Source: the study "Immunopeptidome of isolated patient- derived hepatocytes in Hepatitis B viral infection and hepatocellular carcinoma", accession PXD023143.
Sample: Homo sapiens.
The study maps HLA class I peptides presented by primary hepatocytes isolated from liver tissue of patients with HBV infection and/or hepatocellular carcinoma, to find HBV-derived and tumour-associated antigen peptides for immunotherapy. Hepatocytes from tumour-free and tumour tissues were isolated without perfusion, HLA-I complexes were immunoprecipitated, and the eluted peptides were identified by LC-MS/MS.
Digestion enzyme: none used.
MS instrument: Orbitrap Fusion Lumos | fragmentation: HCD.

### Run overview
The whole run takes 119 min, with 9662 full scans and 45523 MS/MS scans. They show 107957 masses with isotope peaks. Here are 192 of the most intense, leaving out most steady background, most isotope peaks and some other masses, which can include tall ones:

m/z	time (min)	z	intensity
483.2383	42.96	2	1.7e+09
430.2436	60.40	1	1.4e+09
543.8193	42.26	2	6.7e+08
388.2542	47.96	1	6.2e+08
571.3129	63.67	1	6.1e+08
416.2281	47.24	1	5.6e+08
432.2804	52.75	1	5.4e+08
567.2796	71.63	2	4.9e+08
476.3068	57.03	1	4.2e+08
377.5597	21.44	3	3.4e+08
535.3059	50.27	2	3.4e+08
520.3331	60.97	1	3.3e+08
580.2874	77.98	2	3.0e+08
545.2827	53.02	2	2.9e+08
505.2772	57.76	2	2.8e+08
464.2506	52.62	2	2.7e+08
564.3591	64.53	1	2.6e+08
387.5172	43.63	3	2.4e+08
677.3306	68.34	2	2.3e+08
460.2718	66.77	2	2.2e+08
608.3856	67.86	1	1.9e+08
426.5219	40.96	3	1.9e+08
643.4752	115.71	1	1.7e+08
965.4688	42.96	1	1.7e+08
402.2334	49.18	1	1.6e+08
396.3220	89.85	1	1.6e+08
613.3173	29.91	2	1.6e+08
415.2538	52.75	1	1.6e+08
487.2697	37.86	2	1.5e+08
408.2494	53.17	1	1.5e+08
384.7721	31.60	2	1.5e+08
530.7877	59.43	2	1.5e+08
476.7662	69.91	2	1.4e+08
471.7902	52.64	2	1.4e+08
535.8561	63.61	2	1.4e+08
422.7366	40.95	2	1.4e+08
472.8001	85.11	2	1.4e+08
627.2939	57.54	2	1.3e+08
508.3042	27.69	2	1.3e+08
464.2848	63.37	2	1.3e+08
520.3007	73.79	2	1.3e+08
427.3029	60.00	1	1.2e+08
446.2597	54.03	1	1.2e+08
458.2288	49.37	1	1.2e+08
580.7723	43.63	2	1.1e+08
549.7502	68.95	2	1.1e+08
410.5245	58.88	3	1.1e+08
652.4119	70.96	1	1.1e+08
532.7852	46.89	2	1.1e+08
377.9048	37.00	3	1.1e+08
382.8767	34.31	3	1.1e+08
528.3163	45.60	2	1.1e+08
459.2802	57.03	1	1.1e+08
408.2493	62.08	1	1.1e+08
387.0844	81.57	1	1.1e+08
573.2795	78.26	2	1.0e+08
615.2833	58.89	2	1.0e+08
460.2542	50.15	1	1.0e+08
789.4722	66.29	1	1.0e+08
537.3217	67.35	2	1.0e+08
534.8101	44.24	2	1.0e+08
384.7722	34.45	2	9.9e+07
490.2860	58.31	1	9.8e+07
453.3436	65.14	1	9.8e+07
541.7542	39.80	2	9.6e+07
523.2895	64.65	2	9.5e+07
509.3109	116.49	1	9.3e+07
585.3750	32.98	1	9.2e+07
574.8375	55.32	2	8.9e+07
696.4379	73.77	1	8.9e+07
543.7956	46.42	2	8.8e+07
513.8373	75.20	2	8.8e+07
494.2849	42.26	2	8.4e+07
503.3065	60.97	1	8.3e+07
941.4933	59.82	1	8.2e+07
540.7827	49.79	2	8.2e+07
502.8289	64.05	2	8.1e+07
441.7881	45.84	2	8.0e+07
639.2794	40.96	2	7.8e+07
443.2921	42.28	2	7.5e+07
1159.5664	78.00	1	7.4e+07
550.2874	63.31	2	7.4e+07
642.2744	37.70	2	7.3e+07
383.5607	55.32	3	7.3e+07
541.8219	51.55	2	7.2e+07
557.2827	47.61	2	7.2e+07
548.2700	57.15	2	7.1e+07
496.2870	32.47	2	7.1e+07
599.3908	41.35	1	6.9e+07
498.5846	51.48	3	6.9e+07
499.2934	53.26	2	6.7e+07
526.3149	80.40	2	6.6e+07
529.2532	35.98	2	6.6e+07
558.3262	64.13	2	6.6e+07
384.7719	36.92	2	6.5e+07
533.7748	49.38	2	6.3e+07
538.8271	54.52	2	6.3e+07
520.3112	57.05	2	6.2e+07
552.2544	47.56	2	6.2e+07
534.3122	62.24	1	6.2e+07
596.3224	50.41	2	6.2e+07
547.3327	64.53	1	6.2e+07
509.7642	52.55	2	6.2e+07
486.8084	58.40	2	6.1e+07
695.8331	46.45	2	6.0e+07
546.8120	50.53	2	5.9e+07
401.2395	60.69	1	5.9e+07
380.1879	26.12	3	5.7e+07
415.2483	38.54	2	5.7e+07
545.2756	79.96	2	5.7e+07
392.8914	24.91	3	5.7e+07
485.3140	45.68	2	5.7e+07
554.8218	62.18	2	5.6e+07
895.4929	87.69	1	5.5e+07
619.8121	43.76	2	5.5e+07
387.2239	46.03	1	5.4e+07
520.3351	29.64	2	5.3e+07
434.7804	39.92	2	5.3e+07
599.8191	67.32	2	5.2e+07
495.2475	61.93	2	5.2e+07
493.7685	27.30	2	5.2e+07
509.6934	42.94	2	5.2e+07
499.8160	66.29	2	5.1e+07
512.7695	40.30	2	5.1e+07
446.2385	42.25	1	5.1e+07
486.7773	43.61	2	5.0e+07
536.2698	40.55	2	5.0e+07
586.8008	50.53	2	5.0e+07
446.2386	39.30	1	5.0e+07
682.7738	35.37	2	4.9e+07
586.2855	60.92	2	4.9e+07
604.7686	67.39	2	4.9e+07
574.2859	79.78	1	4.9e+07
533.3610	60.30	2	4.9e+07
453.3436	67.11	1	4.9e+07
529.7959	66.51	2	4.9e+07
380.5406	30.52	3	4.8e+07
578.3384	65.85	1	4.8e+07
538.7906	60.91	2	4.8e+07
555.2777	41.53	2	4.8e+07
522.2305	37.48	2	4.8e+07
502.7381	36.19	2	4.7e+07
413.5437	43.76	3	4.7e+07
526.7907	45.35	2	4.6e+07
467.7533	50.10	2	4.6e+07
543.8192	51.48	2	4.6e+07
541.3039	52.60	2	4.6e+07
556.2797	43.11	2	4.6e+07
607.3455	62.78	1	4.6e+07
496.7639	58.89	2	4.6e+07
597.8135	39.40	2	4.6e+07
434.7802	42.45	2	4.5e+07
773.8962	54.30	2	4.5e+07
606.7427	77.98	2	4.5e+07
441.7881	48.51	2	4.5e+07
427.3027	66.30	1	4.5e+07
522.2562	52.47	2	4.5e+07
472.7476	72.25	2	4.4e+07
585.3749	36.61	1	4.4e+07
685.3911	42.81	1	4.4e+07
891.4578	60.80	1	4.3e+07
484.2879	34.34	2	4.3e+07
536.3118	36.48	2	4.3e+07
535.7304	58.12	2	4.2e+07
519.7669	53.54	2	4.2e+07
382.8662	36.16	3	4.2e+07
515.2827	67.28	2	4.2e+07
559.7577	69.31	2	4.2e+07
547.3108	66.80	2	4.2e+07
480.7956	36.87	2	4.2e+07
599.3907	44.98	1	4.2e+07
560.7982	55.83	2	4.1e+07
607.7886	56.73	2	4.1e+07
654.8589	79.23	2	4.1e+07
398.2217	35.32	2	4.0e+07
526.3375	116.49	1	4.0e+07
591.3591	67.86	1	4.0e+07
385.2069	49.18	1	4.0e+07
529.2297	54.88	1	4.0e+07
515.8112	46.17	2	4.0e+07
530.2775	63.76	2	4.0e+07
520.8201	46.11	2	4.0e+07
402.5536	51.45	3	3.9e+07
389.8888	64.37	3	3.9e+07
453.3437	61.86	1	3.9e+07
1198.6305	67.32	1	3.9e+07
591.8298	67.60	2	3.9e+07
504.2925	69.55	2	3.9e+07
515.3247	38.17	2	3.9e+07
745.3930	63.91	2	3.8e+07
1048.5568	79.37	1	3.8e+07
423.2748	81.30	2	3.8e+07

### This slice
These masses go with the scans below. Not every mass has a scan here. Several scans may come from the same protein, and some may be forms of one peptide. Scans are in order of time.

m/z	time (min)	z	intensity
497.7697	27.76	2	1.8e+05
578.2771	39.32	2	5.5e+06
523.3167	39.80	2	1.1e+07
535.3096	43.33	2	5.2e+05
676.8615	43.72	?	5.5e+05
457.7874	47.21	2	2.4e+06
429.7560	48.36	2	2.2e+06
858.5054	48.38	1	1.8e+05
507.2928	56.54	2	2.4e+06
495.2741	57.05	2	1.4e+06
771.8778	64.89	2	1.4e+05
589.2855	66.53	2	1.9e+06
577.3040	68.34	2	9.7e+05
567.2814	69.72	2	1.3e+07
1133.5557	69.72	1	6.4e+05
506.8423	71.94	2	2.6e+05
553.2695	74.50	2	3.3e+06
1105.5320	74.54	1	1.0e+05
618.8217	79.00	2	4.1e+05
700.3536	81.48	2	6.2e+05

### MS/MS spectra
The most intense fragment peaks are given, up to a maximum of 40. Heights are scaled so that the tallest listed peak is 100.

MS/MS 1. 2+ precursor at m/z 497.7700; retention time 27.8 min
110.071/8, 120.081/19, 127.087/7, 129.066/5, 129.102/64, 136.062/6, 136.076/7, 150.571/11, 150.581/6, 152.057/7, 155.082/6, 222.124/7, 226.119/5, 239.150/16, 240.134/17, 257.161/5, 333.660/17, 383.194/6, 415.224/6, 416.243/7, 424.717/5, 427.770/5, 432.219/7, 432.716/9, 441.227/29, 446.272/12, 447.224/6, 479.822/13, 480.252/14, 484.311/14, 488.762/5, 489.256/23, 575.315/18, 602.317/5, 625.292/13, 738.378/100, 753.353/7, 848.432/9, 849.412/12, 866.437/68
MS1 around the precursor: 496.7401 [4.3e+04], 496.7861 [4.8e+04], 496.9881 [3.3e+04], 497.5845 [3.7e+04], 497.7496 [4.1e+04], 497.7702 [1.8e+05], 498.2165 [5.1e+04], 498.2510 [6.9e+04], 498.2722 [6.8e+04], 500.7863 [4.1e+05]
Ion assignments:
446.272 y4
575.315 y5
738.378 y6
866.437 y7
257.161 b2
432.219 b7++
848.432 y7-H2O
849.412 y7-NH3
424.717 y7-H2O++
239.150 b2-H2O
240.134 b2-NH3
488.762 p-H2O++
489.256 p-NH3++
136.076 Y immonium
ID: KQYESARI 0.95
Protein: Arfaptin-1 (ARFIP1, P53367)

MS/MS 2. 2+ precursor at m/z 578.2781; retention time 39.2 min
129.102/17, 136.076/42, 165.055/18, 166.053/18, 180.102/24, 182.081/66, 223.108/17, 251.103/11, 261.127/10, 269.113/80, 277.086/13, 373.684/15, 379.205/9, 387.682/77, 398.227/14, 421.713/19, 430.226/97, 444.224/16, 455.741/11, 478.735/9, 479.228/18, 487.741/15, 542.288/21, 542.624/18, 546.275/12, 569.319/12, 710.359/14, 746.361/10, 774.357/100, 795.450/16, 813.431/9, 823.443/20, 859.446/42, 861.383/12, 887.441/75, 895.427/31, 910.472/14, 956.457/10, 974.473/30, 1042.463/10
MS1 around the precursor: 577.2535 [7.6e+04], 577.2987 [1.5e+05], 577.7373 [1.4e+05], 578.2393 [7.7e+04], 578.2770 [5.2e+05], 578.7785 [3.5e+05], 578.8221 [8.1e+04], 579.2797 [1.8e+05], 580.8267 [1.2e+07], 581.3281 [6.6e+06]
Ion assignments:
182.081 y1
269.113 y2
895.427 y7
1042.463 y8
261.127 b2
546.275 b4
774.357 b6
387.682 b6++
887.441 b7
444.224 b7++
974.473 b8
487.741 b8++
251.103 y2-H2O
710.359 b6-CH4SO
823.443 b7-CH4SO
910.472 b8-CH4SO
956.457 b8-H2O
478.735 b8-H2O++
479.228 b8-NH3++
746.361 a6
859.446 a7
277.086 internal-M[+15.9949]E
136.076 Y immonium
ID: LM[+15.9949]ERNNLSY 0.99
Protein: Hydroxymethylglutaryl-CoA synthase, cytoplasmic (HMGCS1, Q01581)

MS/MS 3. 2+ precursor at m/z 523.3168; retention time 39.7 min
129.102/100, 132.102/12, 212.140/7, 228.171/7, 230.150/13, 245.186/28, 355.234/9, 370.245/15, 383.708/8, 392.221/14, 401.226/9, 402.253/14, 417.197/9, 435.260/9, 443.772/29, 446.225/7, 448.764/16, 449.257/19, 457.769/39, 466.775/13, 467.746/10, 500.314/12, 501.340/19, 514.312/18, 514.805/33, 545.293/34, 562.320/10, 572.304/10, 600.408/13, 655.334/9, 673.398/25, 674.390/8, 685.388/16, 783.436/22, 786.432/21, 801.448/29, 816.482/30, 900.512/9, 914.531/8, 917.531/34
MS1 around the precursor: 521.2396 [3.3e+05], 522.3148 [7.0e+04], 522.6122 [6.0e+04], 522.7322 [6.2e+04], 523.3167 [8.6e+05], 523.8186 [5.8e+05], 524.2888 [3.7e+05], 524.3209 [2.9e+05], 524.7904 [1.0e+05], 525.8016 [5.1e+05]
Ion assignments:
132.102 y1
245.186 y2
501.340 y4
600.408 y5
816.482 y7
917.531 y8
230.150 b2
446.225 b4
545.293 b5
801.448 b7
401.226 b7++
914.531 b8
457.769 b8++
355.234 y3-H2O
900.512 y8-NH3
212.140 b2-H2O
783.436 b7-H2O
392.221 b7-H2O++
448.764 b8-H2O++
449.257 b8-NH3++
514.312 p-H2O++
514.805 p-NH3++
228.171 internal-VK
370.245 internal-KQL
417.197 internal-TSEV
ID: KTSEVKQLI 0.99
Protein: Fibrinogen gamma chain (FGG, P02679)

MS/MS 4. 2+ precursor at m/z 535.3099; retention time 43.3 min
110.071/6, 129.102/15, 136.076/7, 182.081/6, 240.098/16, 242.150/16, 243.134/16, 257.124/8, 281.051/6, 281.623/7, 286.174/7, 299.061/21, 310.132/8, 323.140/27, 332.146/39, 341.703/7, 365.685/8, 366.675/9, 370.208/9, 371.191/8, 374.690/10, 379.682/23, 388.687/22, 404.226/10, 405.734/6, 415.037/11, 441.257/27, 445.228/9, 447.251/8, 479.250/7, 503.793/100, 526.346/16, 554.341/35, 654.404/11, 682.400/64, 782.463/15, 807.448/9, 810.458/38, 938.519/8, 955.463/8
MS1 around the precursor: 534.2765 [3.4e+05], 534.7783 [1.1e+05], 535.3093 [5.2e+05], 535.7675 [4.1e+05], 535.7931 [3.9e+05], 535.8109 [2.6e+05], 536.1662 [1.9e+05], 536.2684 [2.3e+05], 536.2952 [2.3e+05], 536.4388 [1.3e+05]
Ion assignments:
441.257 b4
554.341 b5
682.400 b6
341.703 b6++
810.458 b7
405.734 b7++
938.519 b8
242.150 y2-H2O
243.134 y2-NH3
370.208 y3-H2O
371.191 y3-NH3
526.346 a5
654.404 a6
782.463 a7
ID: RVANIQQQL 0.85; alternatively something else 0.15
Protein: Protein WWC3 (WWC3, Q9ULE0)

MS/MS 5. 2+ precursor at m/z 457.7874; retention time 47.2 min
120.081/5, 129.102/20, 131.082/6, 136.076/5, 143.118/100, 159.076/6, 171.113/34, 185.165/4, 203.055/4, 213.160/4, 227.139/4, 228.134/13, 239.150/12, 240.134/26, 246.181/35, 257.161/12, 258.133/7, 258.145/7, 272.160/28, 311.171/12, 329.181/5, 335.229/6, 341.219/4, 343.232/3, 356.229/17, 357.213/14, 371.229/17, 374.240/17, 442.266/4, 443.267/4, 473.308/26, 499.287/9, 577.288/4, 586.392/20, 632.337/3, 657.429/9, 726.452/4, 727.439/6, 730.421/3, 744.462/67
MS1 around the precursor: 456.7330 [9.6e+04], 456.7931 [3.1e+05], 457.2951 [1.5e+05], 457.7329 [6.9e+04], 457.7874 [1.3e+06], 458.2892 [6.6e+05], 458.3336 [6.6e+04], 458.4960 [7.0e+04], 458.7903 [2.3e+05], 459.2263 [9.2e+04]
Ion assignments:
246.181 y2
374.240 y3
473.308 y4
586.392 y5
657.429 y6
744.462 y7
171.113 b2
258.145 b3
329.181 b4
442.266 b5
356.229 y3-H2O
357.213 y3-NH3
726.452 y7-H2O
727.439 y7-NH3
240.134 b3-H2O
311.171 b4-H2O
143.118 a2
131.082 internal-SA-CO
159.076 internal-SA
185.165 internal-IV-CO
213.160 internal-IV
228.134 internal-VQ
257.161 internal-QK
272.160 internal-SAI
341.219 internal-IVQ
371.229 internal-VSAI
ID: AVSAIVQKV 0.99
Protein: RNA-binding protein Nova-2 (NOVA2, Q9UNW9)

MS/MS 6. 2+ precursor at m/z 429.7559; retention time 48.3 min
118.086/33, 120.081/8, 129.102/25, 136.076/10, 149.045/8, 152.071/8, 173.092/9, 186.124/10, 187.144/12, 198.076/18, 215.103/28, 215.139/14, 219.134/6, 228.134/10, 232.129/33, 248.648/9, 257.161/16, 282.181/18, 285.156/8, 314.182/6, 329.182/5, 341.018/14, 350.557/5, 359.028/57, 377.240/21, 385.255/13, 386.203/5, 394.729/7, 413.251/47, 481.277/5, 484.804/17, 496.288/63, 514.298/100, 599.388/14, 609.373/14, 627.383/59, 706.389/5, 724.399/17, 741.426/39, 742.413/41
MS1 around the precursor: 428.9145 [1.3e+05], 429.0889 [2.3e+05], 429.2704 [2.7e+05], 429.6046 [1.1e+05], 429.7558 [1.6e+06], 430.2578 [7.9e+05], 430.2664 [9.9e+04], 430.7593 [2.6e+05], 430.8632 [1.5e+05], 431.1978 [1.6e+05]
Ion assignments:
118.086 y1
232.129 y2
186.124 b2
257.161 b3
314.182 b4
413.251 b5
514.298 b6
627.383 b7
741.426 b8
215.103 y2-NH3
496.288 b6-H2O
248.648 b6-H2O++
609.373 b7-H2O
724.399 b8-NH3
385.255 a5
599.388 a7
187.144 internal-TL-CO
215.139 internal-TL
228.134 internal-LN
285.156 internal-GAGV
329.182 internal-TLN
ID: KGAGVTLNV 0.99
Protein: UDP-glucuronosyltransferase 1A4 (UGT1A4, P22310) (or a close relative)

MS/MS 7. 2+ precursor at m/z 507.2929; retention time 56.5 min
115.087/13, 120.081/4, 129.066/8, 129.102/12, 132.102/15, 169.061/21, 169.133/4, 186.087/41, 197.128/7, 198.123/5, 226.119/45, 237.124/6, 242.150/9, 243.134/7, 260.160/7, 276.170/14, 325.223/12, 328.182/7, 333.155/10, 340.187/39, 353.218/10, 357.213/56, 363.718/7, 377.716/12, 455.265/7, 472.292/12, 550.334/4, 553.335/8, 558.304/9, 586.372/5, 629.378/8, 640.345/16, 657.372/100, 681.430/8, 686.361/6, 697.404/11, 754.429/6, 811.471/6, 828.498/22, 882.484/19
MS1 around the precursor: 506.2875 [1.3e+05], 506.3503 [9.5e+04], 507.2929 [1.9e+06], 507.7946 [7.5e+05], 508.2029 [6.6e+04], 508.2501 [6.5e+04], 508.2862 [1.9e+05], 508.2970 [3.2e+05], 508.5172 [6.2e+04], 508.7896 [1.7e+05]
Ion assignments:
132.102 y1
260.160 y2
357.213 y3
553.335 y5
681.430 y6
828.498 y7
186.087 b2
333.155 b3
558.304 b5
657.372 b6
754.429 b7
377.716 b7++
882.484 b8
242.150 y2-H2O
243.134 y2-NH3
340.187 y3-NH3
811.471 y7-NH3
169.061 b2-NH3
640.345 b6-NH3
629.378 a6
169.133 internal-PV-CO
197.128 internal-PV
198.123 internal-PQ-CO
226.119 internal-PQ
276.170 internal-FK
325.223 internal-KPV
472.292 internal-FKPV
120.081 F immonium
ID: GQFKPVPQI 0.99
Protein: Protein C19orf12 (C19orf12, Q9NSK7)

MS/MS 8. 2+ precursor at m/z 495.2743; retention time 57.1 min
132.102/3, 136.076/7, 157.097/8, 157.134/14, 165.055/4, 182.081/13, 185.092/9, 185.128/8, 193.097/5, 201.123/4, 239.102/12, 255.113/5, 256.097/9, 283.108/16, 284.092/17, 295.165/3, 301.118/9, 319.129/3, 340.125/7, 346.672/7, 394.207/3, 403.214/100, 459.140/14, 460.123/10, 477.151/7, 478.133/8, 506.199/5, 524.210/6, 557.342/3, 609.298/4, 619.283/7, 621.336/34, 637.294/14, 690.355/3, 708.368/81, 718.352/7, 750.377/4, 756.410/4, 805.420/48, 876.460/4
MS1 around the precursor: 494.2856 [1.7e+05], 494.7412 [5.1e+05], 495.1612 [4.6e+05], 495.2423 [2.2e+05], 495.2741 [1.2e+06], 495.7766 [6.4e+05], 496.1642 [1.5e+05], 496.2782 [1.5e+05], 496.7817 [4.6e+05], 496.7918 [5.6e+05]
Ion assignments:
132.102 y1
621.336 y5
708.368 y6
805.420 y7
403.214 y7++
876.460 y8
185.128 b2
690.355 y6-H2O
394.207 y7-H2O++
157.134 a2
157.097 internal-PS-CO
185.092 internal-PS
ID: LAPSGFREL 0.98
Protein: Tsukushi (TSKU, Q8WUA8)

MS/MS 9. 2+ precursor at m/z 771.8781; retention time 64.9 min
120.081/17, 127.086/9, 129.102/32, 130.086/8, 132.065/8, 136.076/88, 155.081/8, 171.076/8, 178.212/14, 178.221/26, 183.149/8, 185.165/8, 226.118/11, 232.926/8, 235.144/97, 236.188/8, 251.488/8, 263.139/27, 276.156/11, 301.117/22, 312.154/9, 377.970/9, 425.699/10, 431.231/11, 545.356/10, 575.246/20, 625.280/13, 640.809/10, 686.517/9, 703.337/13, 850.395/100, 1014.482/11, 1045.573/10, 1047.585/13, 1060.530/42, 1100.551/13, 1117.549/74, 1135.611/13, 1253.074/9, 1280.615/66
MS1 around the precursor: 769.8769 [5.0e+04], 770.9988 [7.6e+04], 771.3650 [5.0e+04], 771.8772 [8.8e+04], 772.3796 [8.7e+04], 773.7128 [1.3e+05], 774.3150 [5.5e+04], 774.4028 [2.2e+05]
Ion assignments:
276.156 y2
625.280 y5
850.395 y7
425.699 y7++
1060.530 y9
1117.549 y10
1280.615 y11
640.809 y11++
263.139 b2
235.144 a2
127.086 internal-GP-CO
155.081 internal-GP
226.118 internal-PQ
431.231 internal-YGPL
575.246 internal-PQSFD
703.337 internal-PQSFDK
120.081 F immonium
136.076 Y immonium
ID: YVYGPLPQSFDKE 0.99
Protein: Cytochrome c oxidase subunit 4 isoform 1, mitochondrial (COX4I1, P13073)

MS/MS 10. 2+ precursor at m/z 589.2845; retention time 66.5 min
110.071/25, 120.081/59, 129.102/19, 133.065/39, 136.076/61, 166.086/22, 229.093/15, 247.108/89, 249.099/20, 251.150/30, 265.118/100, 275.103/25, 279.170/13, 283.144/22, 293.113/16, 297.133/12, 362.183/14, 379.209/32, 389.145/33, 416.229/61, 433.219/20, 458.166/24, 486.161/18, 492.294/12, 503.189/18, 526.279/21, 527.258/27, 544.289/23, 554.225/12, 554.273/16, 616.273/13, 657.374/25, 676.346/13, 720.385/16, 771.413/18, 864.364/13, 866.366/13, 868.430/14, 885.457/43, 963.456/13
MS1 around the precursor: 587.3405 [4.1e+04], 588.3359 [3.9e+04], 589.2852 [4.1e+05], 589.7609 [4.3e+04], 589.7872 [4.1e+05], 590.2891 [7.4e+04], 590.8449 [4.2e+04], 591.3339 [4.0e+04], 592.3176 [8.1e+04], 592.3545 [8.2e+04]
Ion assignments:
166.086 y1
279.170 y2
416.229 y3
544.289 y4
657.374 y5
771.413 y6
885.457 y7
293.113 b2
526.279 y4-H2O
527.258 y4-NH3
868.430 y7-NH3
275.103 b2-H2O
389.145 b3-H2O
503.189 b4-H2O
616.273 b5-H2O
265.118 a2
229.093 internal-NN
251.150 internal-HL
379.209 internal-IQH
492.294 internal-IQHL
110.071 H immonium
120.081 F immonium
136.076 Y immonium
ID: EYNNIQHLF 0.99
Protein: Toll-like receptor 3 (TLR3, O15455)

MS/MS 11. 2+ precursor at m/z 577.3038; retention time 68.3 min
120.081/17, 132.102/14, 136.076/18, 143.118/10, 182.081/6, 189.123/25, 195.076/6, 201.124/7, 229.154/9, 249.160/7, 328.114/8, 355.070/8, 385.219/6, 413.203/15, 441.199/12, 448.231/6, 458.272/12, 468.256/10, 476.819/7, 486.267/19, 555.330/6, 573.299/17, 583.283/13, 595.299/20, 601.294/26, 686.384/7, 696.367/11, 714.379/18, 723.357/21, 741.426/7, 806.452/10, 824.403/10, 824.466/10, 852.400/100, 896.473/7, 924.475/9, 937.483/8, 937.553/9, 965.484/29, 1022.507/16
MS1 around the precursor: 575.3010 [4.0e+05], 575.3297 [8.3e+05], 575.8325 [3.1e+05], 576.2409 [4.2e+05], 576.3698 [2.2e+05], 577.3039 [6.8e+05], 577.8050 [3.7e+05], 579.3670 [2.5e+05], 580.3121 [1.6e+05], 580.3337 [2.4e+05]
Ion assignments:
132.102 y1
189.123 y2
448.231 b3
595.299 b4
723.357 b5
852.400 b6
965.484 b7
1022.507 b8
824.403 a6
937.483 a7
120.081 F immonium
136.076 Y immonium
ID: RQYFQEIGL 0.99
Protein: Polypeptide N-acetylgalactosaminyltransferase 18 (GALNT18, Q6P9A2)

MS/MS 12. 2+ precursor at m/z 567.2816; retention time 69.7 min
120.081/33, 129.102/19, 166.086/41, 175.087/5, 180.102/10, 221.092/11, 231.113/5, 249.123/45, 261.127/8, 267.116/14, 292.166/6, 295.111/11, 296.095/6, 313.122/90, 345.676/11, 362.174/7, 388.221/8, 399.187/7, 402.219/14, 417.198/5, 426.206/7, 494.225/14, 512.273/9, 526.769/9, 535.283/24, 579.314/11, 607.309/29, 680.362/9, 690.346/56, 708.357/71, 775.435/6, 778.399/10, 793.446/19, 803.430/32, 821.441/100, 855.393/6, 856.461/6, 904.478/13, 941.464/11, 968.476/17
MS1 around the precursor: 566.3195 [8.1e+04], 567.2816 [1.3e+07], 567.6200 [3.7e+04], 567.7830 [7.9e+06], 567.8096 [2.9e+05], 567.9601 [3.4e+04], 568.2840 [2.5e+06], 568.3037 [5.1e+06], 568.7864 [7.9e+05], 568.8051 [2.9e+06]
Ion assignments:
166.086 y1
313.122 y2
426.206 y3
292.166 b2
494.225 b4
607.309 b5
708.357 b6
821.441 b7
968.476 b8
249.123 y2-CH4SO
295.111 y2-H2O
778.399 y7-CH4SO
941.464 y8-CH4SO
362.174 b3-NH3
690.346 b6-H2O
345.676 b6-H2O++
803.430 b7-H2O
402.219 b7-H2O++
904.478 b8-CH4SO
579.314 a5
680.362 a6
793.446 a7
535.283 p-CH4SO++
261.127 internal-IM[+15.9949]
417.198 internal-SDIT
120.081 F immonium
ID: KYSDITIM[+15.9949]F 0.99
Protein: Guanidinoacetate N-methyltransferase (GAMT, Q14353)

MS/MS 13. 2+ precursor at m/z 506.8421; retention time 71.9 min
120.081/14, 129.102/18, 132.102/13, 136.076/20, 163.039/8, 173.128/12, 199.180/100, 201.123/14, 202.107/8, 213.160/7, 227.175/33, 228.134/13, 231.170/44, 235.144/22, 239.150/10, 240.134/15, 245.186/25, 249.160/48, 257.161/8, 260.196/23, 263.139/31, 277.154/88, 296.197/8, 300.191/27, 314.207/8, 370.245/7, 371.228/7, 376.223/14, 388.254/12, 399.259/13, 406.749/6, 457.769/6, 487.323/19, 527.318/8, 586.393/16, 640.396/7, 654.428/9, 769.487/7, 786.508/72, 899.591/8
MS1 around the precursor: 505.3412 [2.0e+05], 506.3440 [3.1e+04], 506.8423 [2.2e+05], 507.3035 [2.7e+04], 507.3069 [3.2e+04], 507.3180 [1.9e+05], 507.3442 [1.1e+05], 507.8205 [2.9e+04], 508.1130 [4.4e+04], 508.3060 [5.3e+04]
Ion assignments:
132.102 y1
260.196 y2
388.254 y3
487.323 y4
586.393 y5
786.508 y7
899.591 y8
227.175 b2
314.207 b3
370.245 y3-H2O
371.228 y3-NH3
769.487 y7-NH3
296.197 b3-H2O
199.180 a2
300.191 internal-SLV
399.259 internal-SLVV
ID: LISLVVQKI 0.99
Protein: Pyruvate kinase PKLR (PKLR, P30613)

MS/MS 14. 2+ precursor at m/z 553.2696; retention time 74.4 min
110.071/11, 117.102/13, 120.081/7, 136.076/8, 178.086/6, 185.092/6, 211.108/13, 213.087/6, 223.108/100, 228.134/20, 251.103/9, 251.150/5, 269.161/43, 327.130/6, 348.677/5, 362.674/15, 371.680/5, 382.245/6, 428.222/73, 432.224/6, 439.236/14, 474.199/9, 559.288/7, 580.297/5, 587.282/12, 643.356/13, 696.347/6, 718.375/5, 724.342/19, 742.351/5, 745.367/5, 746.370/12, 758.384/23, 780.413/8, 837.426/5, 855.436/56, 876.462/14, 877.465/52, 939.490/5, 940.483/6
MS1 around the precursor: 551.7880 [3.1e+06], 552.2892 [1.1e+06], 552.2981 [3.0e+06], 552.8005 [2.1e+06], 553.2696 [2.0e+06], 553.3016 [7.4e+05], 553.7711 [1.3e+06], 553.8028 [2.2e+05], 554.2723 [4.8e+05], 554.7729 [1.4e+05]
Ion assignments:
269.161 y2
382.245 y3
643.356 y5
758.384 y6
855.436 y7
428.222 y7++
251.103 b2
251.150 y2-H2O
837.426 y7-H2O
223.108 a2
185.092 internal-PD-CO
213.087 internal-PD
327.130 internal-PDN
474.199 internal-PDNF
587.282 internal-PDNFL
724.342 internal-PDNFLH
110.071 H immonium
120.081 F immonium
136.076 Y immonium
ID: SYPDNFLHI 0.99
Protein: Autophagy protein 5 (ATG5, Q9H1Y0)

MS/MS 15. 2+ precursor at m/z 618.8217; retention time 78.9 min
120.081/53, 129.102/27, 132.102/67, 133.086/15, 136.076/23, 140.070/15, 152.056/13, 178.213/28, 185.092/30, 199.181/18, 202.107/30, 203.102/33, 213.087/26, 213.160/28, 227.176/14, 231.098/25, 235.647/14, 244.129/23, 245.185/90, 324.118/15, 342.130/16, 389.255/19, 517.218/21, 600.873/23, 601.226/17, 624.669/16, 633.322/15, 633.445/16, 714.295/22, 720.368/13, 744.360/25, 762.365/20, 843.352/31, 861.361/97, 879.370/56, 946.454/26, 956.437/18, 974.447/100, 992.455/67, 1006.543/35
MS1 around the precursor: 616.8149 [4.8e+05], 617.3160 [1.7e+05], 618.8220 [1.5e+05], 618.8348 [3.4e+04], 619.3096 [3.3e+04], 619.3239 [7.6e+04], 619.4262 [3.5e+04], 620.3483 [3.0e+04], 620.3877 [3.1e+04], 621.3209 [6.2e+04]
Ion assignments:
132.102 y1
245.185 y2
1006.543 y8
231.098 b2
879.370 b7
992.455 b8
227.176 y2-H2O
213.087 b2-H2O
342.130 b3-H2O
714.295 b6-H2O
861.361 b7-H2O
974.447 b8-H2O
203.102 a2
244.129 internal-DK
389.255 internal-KFL
120.081 F immonium
ID: ETEEDKFLLL 0.99
Protein: Probable ATP-dependent RNA helicase DDX56 (DDX56, Q9NY93)

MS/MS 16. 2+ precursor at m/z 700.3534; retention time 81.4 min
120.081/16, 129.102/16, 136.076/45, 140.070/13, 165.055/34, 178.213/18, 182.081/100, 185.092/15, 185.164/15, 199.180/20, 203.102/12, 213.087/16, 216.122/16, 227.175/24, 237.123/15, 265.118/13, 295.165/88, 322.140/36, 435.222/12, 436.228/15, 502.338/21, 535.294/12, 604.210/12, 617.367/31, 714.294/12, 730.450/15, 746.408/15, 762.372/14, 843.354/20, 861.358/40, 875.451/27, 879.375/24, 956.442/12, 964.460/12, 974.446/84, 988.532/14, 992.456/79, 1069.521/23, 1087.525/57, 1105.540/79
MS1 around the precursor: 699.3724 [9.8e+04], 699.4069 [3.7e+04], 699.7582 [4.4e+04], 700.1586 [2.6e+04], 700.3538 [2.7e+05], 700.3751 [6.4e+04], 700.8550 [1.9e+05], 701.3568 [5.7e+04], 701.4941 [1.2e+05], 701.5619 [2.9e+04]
Relative to scan 15, the neutral mass is about 163.06 Da heavier. Recurring here: that scan's b7 and b8. Moved by the same mass: scan 15's y1 to 295.165 (y2 here).
Ion assignments:
182.081 y1
295.165 y2
604.210 b5
879.375 b7
992.456 b8
1105.540 b9
213.087 b2-H2O
714.294 b6-H2O
861.358 b7-H2O
974.446 b8-H2O
1087.525 b9-H2O
203.102 a2
964.460 a8
199.180 internal-LL-CO
227.175 internal-LL
502.338 internal-KFLL
120.081 F immonium
136.076 Y immonium
ID: ETEEDKFLLLY 0.99
Protein: Probable ATP-dependent RNA helicase DDX56 (DDX56, Q9NY93)

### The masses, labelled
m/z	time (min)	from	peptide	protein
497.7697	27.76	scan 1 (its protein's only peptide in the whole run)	KQYESARI	ARFIP1 (rests on one peptide)
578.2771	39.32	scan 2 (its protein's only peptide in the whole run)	LM[+15.9949]ERNNLSY	HMGCS1 (rests on one peptide)
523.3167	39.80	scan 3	KTSEVKQLI	FGG
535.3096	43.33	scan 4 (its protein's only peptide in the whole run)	RVANIQQQL	WWC3 (rests on one peptide)
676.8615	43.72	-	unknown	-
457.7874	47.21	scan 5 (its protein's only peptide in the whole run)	AVSAIVQKV	NOVA2 (rests on one peptide)
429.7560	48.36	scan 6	KGAGVTLNV	UGT1A4 (or a close relative)
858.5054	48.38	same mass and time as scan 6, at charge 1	KGAGVTLNV	UGT1A4 (or a close relative)
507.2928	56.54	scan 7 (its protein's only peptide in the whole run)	GQFKPVPQI	C19orf12 (rests on one peptide)
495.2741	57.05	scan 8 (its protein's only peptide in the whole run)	LAPSGFREL	TSKU (rests on one peptide)
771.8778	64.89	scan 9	YVYGPLPQSFDKE	COX4I1
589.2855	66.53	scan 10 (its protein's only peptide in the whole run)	EYNNIQHLF	TLR3 (rests on one peptide)
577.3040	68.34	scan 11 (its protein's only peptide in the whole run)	RQYFQEIGL	GALNT18 (rests on one peptide)
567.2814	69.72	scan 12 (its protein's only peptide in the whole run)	KYSDITIM[+15.9949]F	GAMT (rests on one peptide)
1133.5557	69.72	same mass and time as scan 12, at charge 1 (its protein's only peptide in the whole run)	KYSDITIM[+15.9949]F	GAMT (rests on one peptide)
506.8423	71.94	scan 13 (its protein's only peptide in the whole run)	LISLVVQKI	PKLR (rests on one peptide)
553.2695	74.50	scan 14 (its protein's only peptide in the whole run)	SYPDNFLHI	ATG5 (rests on one peptide)
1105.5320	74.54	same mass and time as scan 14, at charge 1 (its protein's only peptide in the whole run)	SYPDNFLHI	ATG5 (rests on one peptide)
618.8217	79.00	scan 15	ETEEDKFLLL	DDX56
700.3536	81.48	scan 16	ETEEDKFLLLY	DDX56

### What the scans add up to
- Scans 15 and 16: 2 peptides of Probable ATP-dependent RNA helicase DDX56 (DDX56, Q9NY93). These scans cover residues 239-249 of its 547 residues.